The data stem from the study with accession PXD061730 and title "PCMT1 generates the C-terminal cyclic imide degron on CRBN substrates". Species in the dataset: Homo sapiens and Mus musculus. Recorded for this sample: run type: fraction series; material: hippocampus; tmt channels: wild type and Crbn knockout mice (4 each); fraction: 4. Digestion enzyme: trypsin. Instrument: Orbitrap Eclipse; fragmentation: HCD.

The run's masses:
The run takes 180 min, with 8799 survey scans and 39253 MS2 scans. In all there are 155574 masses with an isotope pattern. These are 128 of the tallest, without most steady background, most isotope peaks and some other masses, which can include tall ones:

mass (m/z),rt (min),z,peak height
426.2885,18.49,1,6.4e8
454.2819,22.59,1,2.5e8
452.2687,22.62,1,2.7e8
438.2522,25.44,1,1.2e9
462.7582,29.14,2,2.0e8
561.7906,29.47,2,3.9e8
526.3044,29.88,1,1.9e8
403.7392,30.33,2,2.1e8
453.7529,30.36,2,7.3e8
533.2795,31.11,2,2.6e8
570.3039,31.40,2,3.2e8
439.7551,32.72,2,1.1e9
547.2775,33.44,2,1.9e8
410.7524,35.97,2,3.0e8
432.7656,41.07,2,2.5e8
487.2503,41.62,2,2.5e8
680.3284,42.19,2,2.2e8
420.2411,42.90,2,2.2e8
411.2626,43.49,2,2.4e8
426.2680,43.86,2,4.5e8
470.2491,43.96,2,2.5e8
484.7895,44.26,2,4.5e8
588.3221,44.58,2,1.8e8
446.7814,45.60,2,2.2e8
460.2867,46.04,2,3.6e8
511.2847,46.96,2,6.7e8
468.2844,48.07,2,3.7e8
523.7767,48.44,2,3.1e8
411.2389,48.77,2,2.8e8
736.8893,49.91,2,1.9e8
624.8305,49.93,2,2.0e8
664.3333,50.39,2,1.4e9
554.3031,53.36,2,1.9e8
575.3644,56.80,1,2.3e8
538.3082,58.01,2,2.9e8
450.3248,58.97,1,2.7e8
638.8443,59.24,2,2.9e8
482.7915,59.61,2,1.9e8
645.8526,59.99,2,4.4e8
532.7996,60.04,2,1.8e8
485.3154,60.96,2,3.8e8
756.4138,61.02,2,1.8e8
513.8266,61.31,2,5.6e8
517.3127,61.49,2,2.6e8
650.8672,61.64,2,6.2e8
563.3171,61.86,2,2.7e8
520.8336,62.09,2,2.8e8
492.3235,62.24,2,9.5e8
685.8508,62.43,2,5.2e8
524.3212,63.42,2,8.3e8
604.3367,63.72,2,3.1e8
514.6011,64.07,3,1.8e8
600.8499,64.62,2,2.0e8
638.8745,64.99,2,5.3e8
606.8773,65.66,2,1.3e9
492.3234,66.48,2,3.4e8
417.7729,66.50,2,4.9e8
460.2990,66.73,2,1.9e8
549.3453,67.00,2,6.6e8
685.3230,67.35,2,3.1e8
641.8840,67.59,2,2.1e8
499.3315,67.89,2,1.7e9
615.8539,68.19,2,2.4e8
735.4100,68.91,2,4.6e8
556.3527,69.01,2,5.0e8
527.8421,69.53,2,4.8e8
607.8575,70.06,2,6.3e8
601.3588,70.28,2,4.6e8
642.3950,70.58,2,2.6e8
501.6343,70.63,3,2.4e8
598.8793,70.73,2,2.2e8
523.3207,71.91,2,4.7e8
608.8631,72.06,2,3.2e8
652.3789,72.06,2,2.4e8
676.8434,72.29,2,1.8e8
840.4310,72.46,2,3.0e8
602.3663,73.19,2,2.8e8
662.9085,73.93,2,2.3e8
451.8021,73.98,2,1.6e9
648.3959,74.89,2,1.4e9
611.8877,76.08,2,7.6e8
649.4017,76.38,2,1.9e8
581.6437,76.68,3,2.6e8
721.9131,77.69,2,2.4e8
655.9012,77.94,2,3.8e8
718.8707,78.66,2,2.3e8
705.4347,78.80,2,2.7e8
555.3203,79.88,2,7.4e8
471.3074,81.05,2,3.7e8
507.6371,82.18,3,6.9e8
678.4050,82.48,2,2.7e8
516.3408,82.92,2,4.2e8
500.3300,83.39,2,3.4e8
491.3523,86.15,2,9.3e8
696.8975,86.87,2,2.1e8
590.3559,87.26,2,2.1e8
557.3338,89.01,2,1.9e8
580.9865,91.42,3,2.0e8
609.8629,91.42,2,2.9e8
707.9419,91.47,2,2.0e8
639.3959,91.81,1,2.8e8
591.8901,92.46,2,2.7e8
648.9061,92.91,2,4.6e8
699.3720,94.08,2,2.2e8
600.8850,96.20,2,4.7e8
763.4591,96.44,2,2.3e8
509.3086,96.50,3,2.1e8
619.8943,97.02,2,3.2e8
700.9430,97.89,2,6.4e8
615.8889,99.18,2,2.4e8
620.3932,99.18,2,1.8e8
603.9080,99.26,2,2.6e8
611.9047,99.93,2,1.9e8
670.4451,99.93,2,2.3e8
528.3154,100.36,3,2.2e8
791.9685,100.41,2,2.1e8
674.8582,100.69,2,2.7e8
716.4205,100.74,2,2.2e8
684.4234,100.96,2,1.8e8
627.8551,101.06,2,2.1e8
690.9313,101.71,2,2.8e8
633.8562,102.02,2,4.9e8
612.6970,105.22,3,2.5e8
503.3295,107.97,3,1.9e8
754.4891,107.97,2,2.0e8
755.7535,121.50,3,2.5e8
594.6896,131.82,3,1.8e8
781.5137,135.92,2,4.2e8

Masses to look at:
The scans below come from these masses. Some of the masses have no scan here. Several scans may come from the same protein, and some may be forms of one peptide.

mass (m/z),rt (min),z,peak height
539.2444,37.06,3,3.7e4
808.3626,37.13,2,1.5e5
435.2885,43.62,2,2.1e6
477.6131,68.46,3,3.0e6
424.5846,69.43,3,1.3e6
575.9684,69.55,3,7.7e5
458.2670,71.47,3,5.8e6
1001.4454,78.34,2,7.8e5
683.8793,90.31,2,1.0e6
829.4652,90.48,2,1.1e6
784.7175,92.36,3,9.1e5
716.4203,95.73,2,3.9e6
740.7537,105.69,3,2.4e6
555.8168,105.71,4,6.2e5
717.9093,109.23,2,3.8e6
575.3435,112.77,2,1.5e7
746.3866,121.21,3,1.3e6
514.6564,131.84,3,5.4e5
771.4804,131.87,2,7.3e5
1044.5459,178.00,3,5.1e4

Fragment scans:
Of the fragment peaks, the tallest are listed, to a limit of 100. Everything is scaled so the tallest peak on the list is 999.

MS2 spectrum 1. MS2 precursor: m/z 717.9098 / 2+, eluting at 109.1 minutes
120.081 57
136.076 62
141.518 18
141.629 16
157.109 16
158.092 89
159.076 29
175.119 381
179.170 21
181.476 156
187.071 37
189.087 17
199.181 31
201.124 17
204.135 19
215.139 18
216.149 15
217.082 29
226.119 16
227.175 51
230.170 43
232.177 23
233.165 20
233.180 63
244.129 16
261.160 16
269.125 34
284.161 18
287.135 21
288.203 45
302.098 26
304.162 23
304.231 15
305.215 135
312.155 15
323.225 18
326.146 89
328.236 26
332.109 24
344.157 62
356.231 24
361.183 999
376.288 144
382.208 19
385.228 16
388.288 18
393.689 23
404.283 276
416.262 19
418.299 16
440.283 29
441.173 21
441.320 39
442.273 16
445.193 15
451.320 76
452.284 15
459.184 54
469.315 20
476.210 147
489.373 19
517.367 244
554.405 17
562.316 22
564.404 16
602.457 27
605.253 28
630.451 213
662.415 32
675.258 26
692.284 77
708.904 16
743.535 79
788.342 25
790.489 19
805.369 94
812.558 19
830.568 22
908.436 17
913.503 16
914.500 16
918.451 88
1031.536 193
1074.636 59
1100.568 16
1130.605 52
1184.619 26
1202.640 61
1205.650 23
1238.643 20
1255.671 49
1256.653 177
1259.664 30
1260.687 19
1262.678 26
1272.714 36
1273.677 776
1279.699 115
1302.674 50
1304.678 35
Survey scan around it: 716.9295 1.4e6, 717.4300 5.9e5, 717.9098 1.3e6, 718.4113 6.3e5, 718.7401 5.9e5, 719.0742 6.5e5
Best match: (tmtpro)-VLLLSEN(deam)GER
Match probability: 99%
Fragment ions:
mz,ion
157.109,y1-H2O
158.092,y1-NH3
159.076,internal-GE-CO
175.119,y1
187.071,internal-GE
189.087,internal-SE-CO
199.181,internal-LL-CO
201.124,internal-LS
217.082,internal-SE
227.175,internal-LL
287.135,y2-NH3
302.098,internal-EN(deam)G
304.162,y2
305.215,intact tag
332.109,internal-SEN(deam)
344.157,y3-NH3
361.183,y3
376.288,a1
404.283,b1
445.193,internal-LSEN(deam)
459.184,y4-NH3
476.210,y4
489.373,a2
517.367,b2
602.457,a3
605.253,y5
630.451,b3
675.258,y6-NH3
692.284,y6
708.904,precursor-H2O++
743.535,b4
788.342,y7-NH3
805.369,y7
812.558,b5-H2O
830.568,b5
918.451,y8
1031.536,y9
1074.636,b7

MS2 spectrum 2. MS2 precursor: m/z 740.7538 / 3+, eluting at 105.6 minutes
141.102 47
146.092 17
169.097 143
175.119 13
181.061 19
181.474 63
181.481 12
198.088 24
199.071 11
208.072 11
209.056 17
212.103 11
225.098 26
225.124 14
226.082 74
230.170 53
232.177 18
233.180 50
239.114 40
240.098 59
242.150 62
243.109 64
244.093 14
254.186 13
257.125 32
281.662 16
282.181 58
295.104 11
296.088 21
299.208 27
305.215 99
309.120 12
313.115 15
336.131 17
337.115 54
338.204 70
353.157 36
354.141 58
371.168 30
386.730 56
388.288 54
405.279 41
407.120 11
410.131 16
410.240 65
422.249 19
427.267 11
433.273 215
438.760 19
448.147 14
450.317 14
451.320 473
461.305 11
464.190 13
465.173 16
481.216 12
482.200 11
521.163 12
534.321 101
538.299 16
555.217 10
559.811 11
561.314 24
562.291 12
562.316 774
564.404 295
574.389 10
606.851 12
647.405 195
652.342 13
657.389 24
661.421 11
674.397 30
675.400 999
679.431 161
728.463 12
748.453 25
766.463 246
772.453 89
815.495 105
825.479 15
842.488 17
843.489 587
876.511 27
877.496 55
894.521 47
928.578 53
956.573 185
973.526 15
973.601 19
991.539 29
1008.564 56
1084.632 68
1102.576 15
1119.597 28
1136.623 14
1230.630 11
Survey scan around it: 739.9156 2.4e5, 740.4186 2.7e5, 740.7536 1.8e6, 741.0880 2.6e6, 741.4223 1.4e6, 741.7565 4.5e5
Best match: (tmtpro)-QELPALQQNQSDLK(tmtpro)
Match probability: 99%
Fragment ions:
mz,ion
141.102,internal-PA-CO
169.097,internal-PA
242.150,internal-LQ
243.109,internal-QN
257.125,internal-QQ
282.181,internal-LPA
305.215,intact tag
371.168,internal-QQN
405.279,a1
410.240,internal-PALQ
433.273,b1
438.760,y5-H2O++
451.320,y1
534.321,a2
538.299,internal-PALQQ
559.811,y7-H2O++
562.316,b2
564.404,y2
647.405,a3
652.342,internal-PALQQN
657.389,b3-H2O
661.421,y3-H2O
675.400,b3
679.431,y3
748.453,y4-H2O
766.463,y4
772.453,b4
815.495,a5
825.479,b5-H2O
843.489,b5
876.511,y5-H2O
877.496,y5-NH3
894.521,y5
928.578,a6
956.573,b6
991.539,y6-NH3
1008.564,y6
1084.632,b7
1119.597,y7-NH3
1136.623,y7

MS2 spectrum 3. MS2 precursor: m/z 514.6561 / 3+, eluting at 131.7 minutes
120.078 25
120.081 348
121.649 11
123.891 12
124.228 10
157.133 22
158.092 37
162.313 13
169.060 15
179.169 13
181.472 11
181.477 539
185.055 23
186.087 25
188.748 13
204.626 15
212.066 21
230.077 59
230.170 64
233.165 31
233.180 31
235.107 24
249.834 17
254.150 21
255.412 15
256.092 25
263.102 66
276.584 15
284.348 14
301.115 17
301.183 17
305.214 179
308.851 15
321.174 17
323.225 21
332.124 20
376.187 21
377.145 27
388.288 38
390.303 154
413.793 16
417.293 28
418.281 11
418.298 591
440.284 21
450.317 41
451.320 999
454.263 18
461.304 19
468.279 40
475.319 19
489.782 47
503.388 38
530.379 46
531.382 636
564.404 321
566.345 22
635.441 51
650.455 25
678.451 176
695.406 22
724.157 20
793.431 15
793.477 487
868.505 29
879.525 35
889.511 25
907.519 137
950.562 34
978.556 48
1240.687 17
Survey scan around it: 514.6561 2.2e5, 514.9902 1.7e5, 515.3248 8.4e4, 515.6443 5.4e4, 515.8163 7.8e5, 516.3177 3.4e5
Best match: (tmtpro)-ILFDNAIK(tmtpro)
Match probability: 99%
Fragment ions:
mz,ion
120.081,immonium F
158.092,internal-NA-CO
186.087,internal-NA
230.077,internal-DN
235.107,internal-FD-CO
263.102,internal-FD
301.115,internal-DNA
305.214,intact tag
376.187,internal-LFD
377.145,internal-FDN
390.303,a1
418.298,b1
451.320,y1
503.388,a2
531.382,b2
564.404,y2
635.441,y3
650.455,a3
678.451,b3
793.477,b4
879.525,a5
889.511,b5-H2O
907.519,b5
950.562,a6
978.556,b6

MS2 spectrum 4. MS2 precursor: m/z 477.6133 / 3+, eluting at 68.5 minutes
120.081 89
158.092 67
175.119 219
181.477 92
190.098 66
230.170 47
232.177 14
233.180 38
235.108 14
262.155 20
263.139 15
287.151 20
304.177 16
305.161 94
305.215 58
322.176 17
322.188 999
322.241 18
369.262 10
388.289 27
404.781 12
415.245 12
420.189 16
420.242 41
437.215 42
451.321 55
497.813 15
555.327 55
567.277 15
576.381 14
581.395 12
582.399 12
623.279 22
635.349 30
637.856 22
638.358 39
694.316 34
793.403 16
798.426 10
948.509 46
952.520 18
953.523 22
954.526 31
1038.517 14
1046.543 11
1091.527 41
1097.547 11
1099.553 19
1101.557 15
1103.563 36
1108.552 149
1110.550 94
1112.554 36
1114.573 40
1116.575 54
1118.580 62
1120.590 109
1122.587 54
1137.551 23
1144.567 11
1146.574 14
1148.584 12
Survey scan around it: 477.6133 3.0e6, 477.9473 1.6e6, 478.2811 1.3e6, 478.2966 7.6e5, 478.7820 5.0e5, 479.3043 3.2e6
Best match: (tmtpro)-K(tmtpro)AGEDFR
Match probability: 99%
Fragment ions:
mz,ion
120.081,immonium F
158.092,y1-NH3
175.119,y1
304.177,y2-H2O
305.161,y2-NH3
305.215,intact tag
322.188,y2
369.262,b1++
404.781,b2++
420.189,y3-NH3
437.215,y3
497.813,b4++
555.327,b5++
623.279,y5
694.316,y6

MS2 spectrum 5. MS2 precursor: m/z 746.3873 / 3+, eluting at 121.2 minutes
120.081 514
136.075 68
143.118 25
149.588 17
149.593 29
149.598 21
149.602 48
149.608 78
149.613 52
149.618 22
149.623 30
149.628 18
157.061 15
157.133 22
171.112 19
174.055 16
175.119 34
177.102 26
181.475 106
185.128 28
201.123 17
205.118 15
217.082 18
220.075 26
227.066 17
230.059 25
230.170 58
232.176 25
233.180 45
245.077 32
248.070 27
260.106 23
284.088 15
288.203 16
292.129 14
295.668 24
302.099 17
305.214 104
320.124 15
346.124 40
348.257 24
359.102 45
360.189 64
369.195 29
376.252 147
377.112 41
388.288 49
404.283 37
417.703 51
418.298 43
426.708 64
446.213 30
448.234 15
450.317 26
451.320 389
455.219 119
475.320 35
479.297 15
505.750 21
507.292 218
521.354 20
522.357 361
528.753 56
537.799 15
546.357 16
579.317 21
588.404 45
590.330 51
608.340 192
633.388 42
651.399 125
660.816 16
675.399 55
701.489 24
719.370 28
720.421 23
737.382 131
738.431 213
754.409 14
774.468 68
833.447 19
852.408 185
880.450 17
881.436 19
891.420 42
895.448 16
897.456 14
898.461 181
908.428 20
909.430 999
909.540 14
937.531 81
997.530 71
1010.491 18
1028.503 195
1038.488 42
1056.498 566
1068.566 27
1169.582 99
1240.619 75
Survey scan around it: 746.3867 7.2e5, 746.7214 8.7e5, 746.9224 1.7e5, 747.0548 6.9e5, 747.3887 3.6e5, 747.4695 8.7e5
Best match: (tmtpro)-AMTEDGFLAVC(cam)SEAK(tmtpro)
Match probability: 99%
Fragment ions:
mz,ion
120.081,immonium F
143.118,internal-AV-CO
157.133,internal-LA-CO
171.112,internal-AV
185.128,internal-LA
217.082,internal-SE
220.075,internal-C(cam)S-CO
227.066,internal-ED-H2O
230.059,internal-C(cam)S-H2O
245.077,internal-ED
248.070,internal-C(cam)S
260.106,internal-VC(cam)
284.088,internal-EDG-H2O
302.099,internal-EDG
305.214,intact tag
320.124,internal-DGF
346.124,internal-TED
348.257,a1
359.102,internal-C(cam)SE-H2O
376.252,b1
377.112,internal-C(cam)SE
451.320,y1
479.297,a2
507.292,b2
522.357,y2
590.330,b3-H2O
608.340,b3
633.388,y3-H2O
651.399,y3
719.370,b4-H2O
720.421,y4-H2O
737.382,b4
738.431,y4
852.408,b5
880.450,y5-H2O
881.436,y5-NH3
891.420,b6-H2O
898.461,y5
909.430,b6
997.530,y6
1028.503,a7
1038.488,b7-H2O
1056.498,b7
1068.566,y7
1169.582,b8
1240.619,b9

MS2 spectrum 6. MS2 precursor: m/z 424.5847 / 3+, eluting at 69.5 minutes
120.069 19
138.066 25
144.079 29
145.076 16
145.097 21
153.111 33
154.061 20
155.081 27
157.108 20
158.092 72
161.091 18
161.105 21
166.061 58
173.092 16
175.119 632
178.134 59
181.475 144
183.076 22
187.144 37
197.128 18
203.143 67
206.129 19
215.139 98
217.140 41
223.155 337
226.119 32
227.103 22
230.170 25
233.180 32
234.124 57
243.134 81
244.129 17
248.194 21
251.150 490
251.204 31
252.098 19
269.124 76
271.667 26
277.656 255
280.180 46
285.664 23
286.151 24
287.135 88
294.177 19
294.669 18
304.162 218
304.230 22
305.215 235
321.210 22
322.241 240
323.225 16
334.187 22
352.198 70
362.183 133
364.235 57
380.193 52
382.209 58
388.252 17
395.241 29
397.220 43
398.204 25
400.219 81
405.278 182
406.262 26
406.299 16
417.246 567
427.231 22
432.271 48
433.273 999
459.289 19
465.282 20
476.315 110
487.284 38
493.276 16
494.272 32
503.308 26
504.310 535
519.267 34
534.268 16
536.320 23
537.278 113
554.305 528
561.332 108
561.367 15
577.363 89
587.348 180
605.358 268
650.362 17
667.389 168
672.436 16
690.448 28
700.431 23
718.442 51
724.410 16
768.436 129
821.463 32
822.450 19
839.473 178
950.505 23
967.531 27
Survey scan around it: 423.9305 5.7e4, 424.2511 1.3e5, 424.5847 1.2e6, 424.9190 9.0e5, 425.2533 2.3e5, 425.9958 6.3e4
Best match: (tmtpro)-QATLHLER
Match probability: 99%
Fragment ions:
mz,ion
145.097,internal-AT-CO
155.081,internal-AT-H2O
157.108,y1-H2O
158.092,y1-NH3
173.092,internal-AT
175.119,y1
187.144,internal-TL-CO
197.128,internal-TL-H2O
215.139,internal-TL
223.155,internal-LH-CO
243.134,internal-LE
251.150,internal-LH
277.656,y4++
286.151,y2-H2O
287.135,y2-NH3
304.162,y2
305.215,intact tag
334.187,internal-TLH-H2O
352.198,internal-TLH
362.183,internal-HLE-H2O
364.235,internal-LHL
380.193,internal-HLE
400.219,y3-NH3
405.278,a1
417.246,y3
433.273,b1
465.282,internal-TLHL
476.315,a2
487.284,b2-NH3
493.276,internal-LHLE
504.310,b2
537.278,y4-NH3
554.305,y4
577.363,a3
587.348,b3-H2O
605.358,b3
650.362,y5-NH3
667.389,y5
690.448,a4
700.431,b4-H2O
718.442,b4
768.436,y6
821.463,y7-H2O
822.450,y7-NH3
839.473,y7

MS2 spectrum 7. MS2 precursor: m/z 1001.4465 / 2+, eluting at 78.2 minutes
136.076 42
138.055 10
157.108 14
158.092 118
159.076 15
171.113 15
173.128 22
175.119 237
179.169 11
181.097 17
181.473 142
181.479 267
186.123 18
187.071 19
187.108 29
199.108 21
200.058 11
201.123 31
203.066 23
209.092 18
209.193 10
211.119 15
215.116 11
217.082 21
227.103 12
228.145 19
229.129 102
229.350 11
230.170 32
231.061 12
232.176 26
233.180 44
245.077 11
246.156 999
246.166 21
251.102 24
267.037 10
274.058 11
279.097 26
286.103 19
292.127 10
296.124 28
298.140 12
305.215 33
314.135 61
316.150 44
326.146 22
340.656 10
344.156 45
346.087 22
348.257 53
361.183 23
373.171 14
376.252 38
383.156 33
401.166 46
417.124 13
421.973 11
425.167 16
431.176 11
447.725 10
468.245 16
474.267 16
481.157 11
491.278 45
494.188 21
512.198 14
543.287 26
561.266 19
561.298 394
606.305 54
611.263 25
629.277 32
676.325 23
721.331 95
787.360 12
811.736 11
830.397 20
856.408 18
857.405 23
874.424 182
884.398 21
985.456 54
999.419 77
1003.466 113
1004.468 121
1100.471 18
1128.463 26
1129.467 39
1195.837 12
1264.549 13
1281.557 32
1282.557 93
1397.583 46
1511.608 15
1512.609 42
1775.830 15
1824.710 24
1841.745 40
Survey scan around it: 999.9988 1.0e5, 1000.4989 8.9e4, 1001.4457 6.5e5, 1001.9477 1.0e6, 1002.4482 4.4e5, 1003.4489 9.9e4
Best match: (tmtpro)-ADDDYDEPTDSLDAR
Match probability: 99%
Fragment ions:
mz,ion
136.076,immonium Y
157.108,y1-H2O
158.092,y1-NH3
159.076,internal-DA-CO
171.113,internal-PT-CO
173.128,internal-SL-CO
175.119,y1
181.097,internal-PT-H2O
187.071,internal-DA
199.108,internal-PT
201.123,internal-SL
203.066,internal-DS
209.092,internal-EP-H2O
217.082,internal-TD
227.103,internal-EP
228.145,y2-H2O
229.129,y2-NH3
231.061,internal-DD
245.077,internal-DE
246.156,y2
251.102,internal-DY-CO
279.097,internal-DY
296.124,internal-PTD-H2O
298.140,internal-DSL-H2O
305.215,intact tag
314.135,internal-PTD
316.150,internal-DSL
344.156,y3-NH3
346.087,internal-DDD
348.257,a1
361.183,y3
376.252,b1
401.166,internal-PTDS
431.176,internal-DSLD
474.267,y4
491.278,b2
543.287,y5-H2O
561.298,y5
606.305,b3
629.277,internal-PTDSLD
676.325,y6
721.331,b4
856.408,y8-H2O
857.405,y8-NH3
874.424,y8
884.398,b5
985.456,y9-H2O
999.419,b6
1003.466,y9
1004.468,y9 isotope
1100.471,a7
1128.463,b7
1281.557,y11
1511.608,y13

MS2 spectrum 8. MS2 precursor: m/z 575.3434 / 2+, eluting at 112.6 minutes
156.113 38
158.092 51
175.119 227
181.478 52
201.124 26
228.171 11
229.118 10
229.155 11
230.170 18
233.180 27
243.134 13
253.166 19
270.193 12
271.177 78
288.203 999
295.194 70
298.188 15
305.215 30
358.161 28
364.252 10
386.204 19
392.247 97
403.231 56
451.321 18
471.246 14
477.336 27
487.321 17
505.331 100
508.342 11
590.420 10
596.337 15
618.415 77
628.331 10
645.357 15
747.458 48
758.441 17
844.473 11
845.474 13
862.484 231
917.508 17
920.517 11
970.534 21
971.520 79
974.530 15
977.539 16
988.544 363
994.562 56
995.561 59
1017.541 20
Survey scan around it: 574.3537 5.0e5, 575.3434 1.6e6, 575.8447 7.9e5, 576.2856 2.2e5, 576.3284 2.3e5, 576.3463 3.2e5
Best match: (tmtpro)-SILEDLR
Match probability: 85%
Alternatives: (tmtpro)-SIIEDLR (confidence 5%); (tmtpro)-SLLEDIR (confidence 5%)
Mass alone cannot separate the I and L versions.
Fragment ions (first sequence):
mz,ion
158.092,y1-NH3
175.119,y1
201.124,internal-DL-CO
229.118,internal-DL
243.134,internal-LE
270.193,y2-H2O
271.177,y2-NH3
288.203,y2
305.215,intact tag
358.161,internal-LED
364.252,a1
386.204,y3-NH3
392.247,b1
403.231,y3
471.246,internal-ILED
477.336,a2
487.321,b2-H2O
505.331,b2
590.420,a3
618.415,b3
628.331,y5-NH3
645.357,y5
747.458,b4
758.441,y6
844.473,b5-H2O
862.484,b5

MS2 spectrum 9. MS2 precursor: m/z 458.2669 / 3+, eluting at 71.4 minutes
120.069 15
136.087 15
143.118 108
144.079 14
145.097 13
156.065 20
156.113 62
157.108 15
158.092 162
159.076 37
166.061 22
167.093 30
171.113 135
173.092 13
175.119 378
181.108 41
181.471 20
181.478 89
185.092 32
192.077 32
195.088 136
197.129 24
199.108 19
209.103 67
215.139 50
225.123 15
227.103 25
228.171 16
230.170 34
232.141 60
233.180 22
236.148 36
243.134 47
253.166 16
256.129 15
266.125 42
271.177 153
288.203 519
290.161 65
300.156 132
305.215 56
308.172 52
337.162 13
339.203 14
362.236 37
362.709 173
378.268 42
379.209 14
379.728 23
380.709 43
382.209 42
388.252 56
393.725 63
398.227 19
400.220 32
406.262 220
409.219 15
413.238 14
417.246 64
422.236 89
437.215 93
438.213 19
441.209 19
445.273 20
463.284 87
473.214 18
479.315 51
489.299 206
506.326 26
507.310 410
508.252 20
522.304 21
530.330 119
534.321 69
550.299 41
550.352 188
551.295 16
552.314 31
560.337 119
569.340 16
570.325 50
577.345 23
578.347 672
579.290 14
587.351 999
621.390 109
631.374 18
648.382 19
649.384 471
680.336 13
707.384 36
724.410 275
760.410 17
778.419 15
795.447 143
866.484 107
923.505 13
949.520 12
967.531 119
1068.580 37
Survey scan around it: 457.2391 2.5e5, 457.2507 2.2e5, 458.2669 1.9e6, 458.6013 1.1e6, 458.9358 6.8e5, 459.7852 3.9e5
Best match: (tmtpro)-TTAAHGLELR
Match probability: 99%
Fragment ions:
mz,ion
143.118,internal-GL-CO
145.097,internal-TA-CO
157.108,y1-H2O
158.092,y1-NH3
167.093,internal-HG-CO
171.113,internal-GL
173.092,internal-TA
175.119,y1
181.108,internal-AH-CO
195.088,internal-HG
209.103,internal-AH
215.139,internal-LE-CO
225.123,internal-LE-H2O
243.134,internal-LE
266.125,internal-AHG
271.177,y2-NH3
288.203,y2
300.156,internal-GLE
305.215,intact tag
308.172,internal-HGL
337.162,internal-AAHG
362.709,y6++
378.268,a1
379.209,internal-AHGL
393.725,b5++
398.227,y7++
400.220,y3-NH3
406.262,b1
413.238,internal-GLEL
417.246,y3
422.236,b6++
437.215,internal-HGLE
479.315,a2
489.299,b2-H2O
507.310,b2
530.330,y4
550.352,a3
560.337,b3-H2O
569.340,y5-H2O
570.325,y5-NH3
578.347,b3
587.351,y5
621.390,a4
631.374,b4-H2O
649.384,b4
707.384,y6-NH3
724.410,y6
778.419,y7-NH3
795.447,y7
866.484,y8
949.520,y9-H2O
967.531,y9

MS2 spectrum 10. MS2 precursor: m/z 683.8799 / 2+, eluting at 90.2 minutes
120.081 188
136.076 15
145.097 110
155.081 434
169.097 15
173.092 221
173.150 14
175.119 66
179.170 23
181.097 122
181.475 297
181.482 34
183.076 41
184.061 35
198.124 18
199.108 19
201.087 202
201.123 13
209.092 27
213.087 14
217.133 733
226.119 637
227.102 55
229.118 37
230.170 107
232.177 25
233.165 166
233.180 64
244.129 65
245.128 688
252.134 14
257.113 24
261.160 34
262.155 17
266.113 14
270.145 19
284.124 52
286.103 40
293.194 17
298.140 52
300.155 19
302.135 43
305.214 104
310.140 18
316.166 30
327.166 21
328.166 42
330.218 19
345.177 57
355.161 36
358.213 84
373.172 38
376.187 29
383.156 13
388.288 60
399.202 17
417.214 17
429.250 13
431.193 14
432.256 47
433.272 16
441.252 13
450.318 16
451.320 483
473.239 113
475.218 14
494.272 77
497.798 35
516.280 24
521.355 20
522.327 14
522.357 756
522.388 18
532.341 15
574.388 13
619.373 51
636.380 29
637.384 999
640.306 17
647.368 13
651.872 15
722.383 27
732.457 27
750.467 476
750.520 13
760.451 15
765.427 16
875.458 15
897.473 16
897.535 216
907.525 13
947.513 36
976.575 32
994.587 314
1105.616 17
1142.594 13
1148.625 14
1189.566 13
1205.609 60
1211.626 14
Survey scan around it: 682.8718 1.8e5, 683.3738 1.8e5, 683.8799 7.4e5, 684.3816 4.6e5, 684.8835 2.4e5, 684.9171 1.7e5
Best match: no reliable match

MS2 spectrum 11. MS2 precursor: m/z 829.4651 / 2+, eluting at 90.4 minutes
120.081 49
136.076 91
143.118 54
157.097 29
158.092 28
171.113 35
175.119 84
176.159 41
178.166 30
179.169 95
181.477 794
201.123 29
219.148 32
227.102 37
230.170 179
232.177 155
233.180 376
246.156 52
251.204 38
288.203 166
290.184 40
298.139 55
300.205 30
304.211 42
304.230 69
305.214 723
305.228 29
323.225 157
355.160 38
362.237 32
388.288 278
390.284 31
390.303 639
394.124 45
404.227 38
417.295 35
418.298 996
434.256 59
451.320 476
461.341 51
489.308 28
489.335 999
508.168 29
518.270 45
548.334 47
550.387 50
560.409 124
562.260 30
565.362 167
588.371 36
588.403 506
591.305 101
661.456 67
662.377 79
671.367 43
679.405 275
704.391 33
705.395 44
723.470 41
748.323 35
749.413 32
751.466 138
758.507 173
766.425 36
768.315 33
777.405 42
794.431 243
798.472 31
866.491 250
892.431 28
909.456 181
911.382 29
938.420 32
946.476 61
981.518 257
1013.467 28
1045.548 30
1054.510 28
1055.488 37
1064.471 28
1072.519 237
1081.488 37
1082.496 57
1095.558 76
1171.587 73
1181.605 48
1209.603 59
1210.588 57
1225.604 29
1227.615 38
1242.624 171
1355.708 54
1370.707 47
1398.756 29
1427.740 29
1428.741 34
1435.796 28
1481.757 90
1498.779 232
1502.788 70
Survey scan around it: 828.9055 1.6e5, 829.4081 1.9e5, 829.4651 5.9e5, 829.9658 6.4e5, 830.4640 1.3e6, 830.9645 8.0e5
Best match: unassigned

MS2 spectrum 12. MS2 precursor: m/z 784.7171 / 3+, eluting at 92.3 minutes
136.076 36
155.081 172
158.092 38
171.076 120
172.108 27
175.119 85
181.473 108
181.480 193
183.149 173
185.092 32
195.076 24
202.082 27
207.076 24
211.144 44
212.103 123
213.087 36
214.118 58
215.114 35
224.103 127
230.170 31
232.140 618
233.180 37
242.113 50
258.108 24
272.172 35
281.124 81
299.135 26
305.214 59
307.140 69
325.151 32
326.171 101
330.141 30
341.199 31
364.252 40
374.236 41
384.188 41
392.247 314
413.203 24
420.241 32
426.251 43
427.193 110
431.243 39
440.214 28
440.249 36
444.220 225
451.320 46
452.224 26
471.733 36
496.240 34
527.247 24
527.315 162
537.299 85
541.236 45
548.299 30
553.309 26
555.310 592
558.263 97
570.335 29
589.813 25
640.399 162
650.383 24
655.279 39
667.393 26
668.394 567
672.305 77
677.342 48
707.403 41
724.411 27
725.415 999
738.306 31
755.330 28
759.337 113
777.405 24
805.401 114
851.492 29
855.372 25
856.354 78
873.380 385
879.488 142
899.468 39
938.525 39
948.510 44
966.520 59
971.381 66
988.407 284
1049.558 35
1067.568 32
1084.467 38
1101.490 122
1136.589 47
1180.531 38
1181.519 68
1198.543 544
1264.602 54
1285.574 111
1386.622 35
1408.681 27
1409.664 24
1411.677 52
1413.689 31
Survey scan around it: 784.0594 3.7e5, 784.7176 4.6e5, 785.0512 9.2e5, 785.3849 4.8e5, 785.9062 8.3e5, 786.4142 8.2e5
Best match: (tmtpro)-SYLGPGSTSPLDNSNNPN(deam)GR
Match probability: 99%
Fragment ions:
mz,ion
136.076,immonium Y
155.081,internal-GP
158.092,y1-NH3
175.119,y1
183.149,internal-PL-CO
185.092,internal-SP
202.082,internal-NS
211.144,internal-PL
212.103,internal-NP
213.087,internal-PN(deam)
215.114,y2-NH3
224.103,internal-PGS-H2O
232.140,y2
242.113,internal-PGS
299.135,internal-GPGS
305.214,intact tag
326.171,internal-PLD
330.141,y3-NH3
364.252,a1
392.247,b1
413.203,internal-SPLD
427.193,y4-NH3
440.214,internal-PLDN
444.220,y4
527.247,internal-PLDNS
527.315,a2
537.299,b2-H2O
541.236,y5-NH3
555.310,b2
558.263,y5
640.399,a3
650.383,b3-H2O
655.279,y6-NH3
668.394,b3
672.305,y6
707.403,b4-H2O
725.415,b4
759.337,y7
851.492,a6
855.372,y8-H2O
856.354,y8-NH3
873.380,y8
879.488,b6
938.525,a7
948.510,b7-H2O
966.520,b7
971.381,y9-NH3
988.407,y9
1049.558,b8-H2O
1067.568,b8
1084.467,y10-NH3
1101.490,y10
1136.589,b9-H2O
1180.531,y11-H2O
1181.519,y11-NH3
1198.543,y11
1285.574,y12
1386.622,y13

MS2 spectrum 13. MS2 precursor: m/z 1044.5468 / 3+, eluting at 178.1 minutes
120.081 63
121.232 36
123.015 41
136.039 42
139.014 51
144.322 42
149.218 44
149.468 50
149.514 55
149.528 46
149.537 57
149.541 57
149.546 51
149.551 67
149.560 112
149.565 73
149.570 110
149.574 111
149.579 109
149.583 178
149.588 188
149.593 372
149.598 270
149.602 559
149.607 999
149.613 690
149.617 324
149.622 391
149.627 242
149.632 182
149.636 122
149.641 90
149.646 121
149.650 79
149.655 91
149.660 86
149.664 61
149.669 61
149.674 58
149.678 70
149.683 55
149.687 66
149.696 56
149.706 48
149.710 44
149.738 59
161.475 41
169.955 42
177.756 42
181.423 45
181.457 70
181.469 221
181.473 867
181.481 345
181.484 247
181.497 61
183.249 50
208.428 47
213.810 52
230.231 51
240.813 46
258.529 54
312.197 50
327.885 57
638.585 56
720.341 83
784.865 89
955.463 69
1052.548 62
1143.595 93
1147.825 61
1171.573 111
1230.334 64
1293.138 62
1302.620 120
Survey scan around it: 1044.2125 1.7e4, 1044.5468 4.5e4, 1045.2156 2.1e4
Best match: (tmtpro)-LSDSSTEFMHEIIDQVLQGSTGK(tmtpro) via the M+1 peak
Match probability: 35%
Fragment ions:
mz,ion
120.081,immonium F
720.341,b10++
784.865,b11++
955.463,b14++
1171.573,b8
1302.620,b9

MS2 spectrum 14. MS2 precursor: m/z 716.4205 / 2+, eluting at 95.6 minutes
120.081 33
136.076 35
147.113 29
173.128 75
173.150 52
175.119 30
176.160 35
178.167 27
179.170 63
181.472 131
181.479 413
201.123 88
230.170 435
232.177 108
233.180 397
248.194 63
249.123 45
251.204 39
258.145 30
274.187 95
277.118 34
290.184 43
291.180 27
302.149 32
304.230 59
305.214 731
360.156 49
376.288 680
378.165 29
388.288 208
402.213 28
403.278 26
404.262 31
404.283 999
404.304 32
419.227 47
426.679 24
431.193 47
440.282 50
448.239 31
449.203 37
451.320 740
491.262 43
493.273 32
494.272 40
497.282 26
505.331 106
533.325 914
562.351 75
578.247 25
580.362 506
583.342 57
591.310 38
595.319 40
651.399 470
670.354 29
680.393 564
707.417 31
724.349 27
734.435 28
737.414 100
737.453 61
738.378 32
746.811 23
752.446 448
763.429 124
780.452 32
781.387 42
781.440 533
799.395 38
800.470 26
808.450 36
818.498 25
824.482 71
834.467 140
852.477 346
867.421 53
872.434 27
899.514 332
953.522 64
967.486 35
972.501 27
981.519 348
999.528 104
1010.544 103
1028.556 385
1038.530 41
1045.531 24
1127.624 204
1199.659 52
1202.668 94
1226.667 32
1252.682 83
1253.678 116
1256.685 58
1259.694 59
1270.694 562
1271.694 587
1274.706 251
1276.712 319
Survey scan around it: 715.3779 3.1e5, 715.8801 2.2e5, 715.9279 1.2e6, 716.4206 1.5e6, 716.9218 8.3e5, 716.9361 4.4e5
Best match: (tmtpro)-VEFTAEK(tmtpro)
Match probability: 99%
Fragment ions:
mz,ion
120.081,immonium F
249.123,internal-FT
277.118,internal-EF
305.214,intact tag
360.156,internal-EFT-H2O
376.288,a1
378.165,internal-EFT
404.283,b1
449.203,internal-EFTA
451.320,y1
505.331,a2
533.325,b2
562.351,y2-H2O
580.362,y2
651.399,y3
680.393,b3
707.417,precursor-H2O++
734.435,y4-H2O
752.446,y4
763.429,b4-H2O
781.440,b4
824.482,a5
834.467,b5-H2O
852.477,b5
899.514,y5
953.522,a6
981.519,b6
1010.544,y6-H2O
1028.556,y6

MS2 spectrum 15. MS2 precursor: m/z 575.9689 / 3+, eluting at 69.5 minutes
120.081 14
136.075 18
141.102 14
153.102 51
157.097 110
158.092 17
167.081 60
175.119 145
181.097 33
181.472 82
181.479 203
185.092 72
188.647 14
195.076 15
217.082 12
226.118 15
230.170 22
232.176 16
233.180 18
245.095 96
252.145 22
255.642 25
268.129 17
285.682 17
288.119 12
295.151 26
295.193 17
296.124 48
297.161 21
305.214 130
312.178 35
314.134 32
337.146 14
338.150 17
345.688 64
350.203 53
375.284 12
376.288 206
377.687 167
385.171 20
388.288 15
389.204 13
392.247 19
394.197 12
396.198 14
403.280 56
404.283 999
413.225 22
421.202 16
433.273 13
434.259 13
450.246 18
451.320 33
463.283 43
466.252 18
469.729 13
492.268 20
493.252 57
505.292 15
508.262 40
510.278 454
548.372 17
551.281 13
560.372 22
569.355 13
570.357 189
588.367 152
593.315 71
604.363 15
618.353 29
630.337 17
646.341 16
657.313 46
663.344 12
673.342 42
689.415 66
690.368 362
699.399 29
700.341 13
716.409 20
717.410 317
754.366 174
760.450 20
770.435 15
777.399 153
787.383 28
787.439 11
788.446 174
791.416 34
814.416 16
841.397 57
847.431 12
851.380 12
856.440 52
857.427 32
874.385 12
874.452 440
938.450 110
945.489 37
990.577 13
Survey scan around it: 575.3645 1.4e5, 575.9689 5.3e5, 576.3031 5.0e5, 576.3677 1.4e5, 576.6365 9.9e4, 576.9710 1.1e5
Best match: (tmtpro)-VPSEAPSPM(ox)PTHR
Match probability: 99%
Fragment ions:
mz,ion
157.097,internal-PS-CO
158.092,y1-NH3
167.081,internal-PS-H2O
175.119,y1
185.092,internal-PS
217.082,internal-SE
245.095,internal-PM(ox)
255.642,y4++
288.119,internal-SEA
295.151,y2-NH3
296.124,internal-PSE-H2O
305.214,intact tag
312.178,y2
314.134,internal-PSE
345.688,y6-CH4SO++
376.288,a1
377.687,y6++
385.171,internal-PSEA
389.204,y7-CH4SO++
396.198,y3-NH3
404.283,b1
413.225,y3
421.202,y7++
469.729,y8++
492.268,y4-H2O
493.252,y4-NH3
510.278,y4
560.372,a3
570.357,b3-H2O
588.367,b3
593.315,y5-CH4SO
657.313,y5
689.415,a4
690.368,y6-CH4SO
699.399,b4-H2O
717.410,b4
754.366,y6
760.450,a5
770.435,b5-H2O
777.399,y7-CH4SO
788.446,b5
841.397,y7
874.452,y8-CH4SO
938.450,y8
945.489,y9-CH4SO

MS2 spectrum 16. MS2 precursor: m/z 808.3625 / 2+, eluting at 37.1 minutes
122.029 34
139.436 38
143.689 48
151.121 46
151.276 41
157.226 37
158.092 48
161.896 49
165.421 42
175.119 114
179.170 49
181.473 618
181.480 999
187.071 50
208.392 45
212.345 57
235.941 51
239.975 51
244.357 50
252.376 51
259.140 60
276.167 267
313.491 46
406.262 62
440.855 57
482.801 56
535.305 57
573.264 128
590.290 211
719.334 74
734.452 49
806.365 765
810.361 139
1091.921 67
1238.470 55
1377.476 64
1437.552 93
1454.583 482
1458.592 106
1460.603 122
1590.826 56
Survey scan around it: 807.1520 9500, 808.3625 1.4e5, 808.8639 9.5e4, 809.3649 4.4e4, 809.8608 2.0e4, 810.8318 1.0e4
Best match: (tmtpro)-TEC(cam)DSEQGETR
Match probability: 99%
Fragment ions:
mz,ion
158.092,y1-NH3
175.119,y1
259.140,y2-NH3
276.167,y2
406.262,b1
535.305,b2
573.264,y5-NH3
590.290,y5
719.334,y6
806.365,y7
810.361,b4

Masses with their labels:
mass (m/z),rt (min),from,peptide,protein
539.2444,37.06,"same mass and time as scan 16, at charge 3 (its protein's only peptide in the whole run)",(tmtpro)-TEC(cam)DSEQGETR,Bptf (rests on one peptide)
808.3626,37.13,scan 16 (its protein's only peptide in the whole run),(tmtpro)-TEC(cam)DSEQGETR,Bptf (rests on one peptide)
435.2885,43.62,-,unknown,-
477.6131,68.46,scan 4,(tmtpro)-K(tmtpro)AGEDFR,Nisch (or a close relative)
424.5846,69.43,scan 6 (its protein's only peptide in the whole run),(tmtpro)-QATLHLER,Gsdme (rests on one peptide)
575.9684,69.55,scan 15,(tmtpro)-VPSEAPSPM(ox)PTHR,Slc6a17
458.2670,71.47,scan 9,(tmtpro)-TTAAHGLELR,Asns
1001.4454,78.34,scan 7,(tmtpro)-ADDDYDEPTDSLDAR,Fgb
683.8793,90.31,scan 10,unknown,-
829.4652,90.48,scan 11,unknown,-
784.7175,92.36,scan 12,(tmtpro)-SYLGPGSTSPLDNSNNPN(deam)GR,Slc6a17
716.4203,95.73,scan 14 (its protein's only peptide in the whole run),(tmtpro)-VEFTAEK(tmtpro),Nup50 (rests on one peptide)
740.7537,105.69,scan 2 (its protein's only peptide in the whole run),(tmtpro)-QELPALQQNQSDLK(tmtpro),Macf1 (rests on one peptide)
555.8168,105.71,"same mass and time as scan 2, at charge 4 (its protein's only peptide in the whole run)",(tmtpro)-QELPALQQNQSDLK(tmtpro),Macf1 (rests on one peptide)
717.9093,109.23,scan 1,(tmtpro)-VLLLSEN(deam)GER,Clmn
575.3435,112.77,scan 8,(tmtpro)-SILEDLR,Fgb (or a close relative)
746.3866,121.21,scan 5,(tmtpro)-AMTEDGFLAVC(cam)SEAK(tmtpro),Asns
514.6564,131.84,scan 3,(tmtpro)-ILFDNAIK(tmtpro),Asns
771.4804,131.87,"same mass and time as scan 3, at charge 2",(tmtpro)-ILFDNAIK(tmtpro),Asns
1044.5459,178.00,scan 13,(tmtpro)-LSDSSTEFMHEIIDQVLQGSTGK(tmtpro) via the M+1 peak (only a guess),"Clmn, if the peptide is right"

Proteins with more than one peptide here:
- Scans 3, 5 and 9: 3 peptides of Asparagine synthetase [glutamine-hydrolyzing] (Asns, Q61024). These scans cover residues 148-162, 237-244 and 408-417 of its 561 residues.
- Scans 7 and 8: 2 peptides of Fibrinogen beta chain (Fgb, Q8K0E8). These scans cover residues 20-34 and 190-196 of its 481 residues. 1 of the peptides could also come from a close relative.
- Scans 12 and 15: 2 peptides of Sodium-dependent neutral amino acid transporter SLC6A17 (Slc6a17, Q8BJI1). These scans cover residues 680-712 of its 727 residues.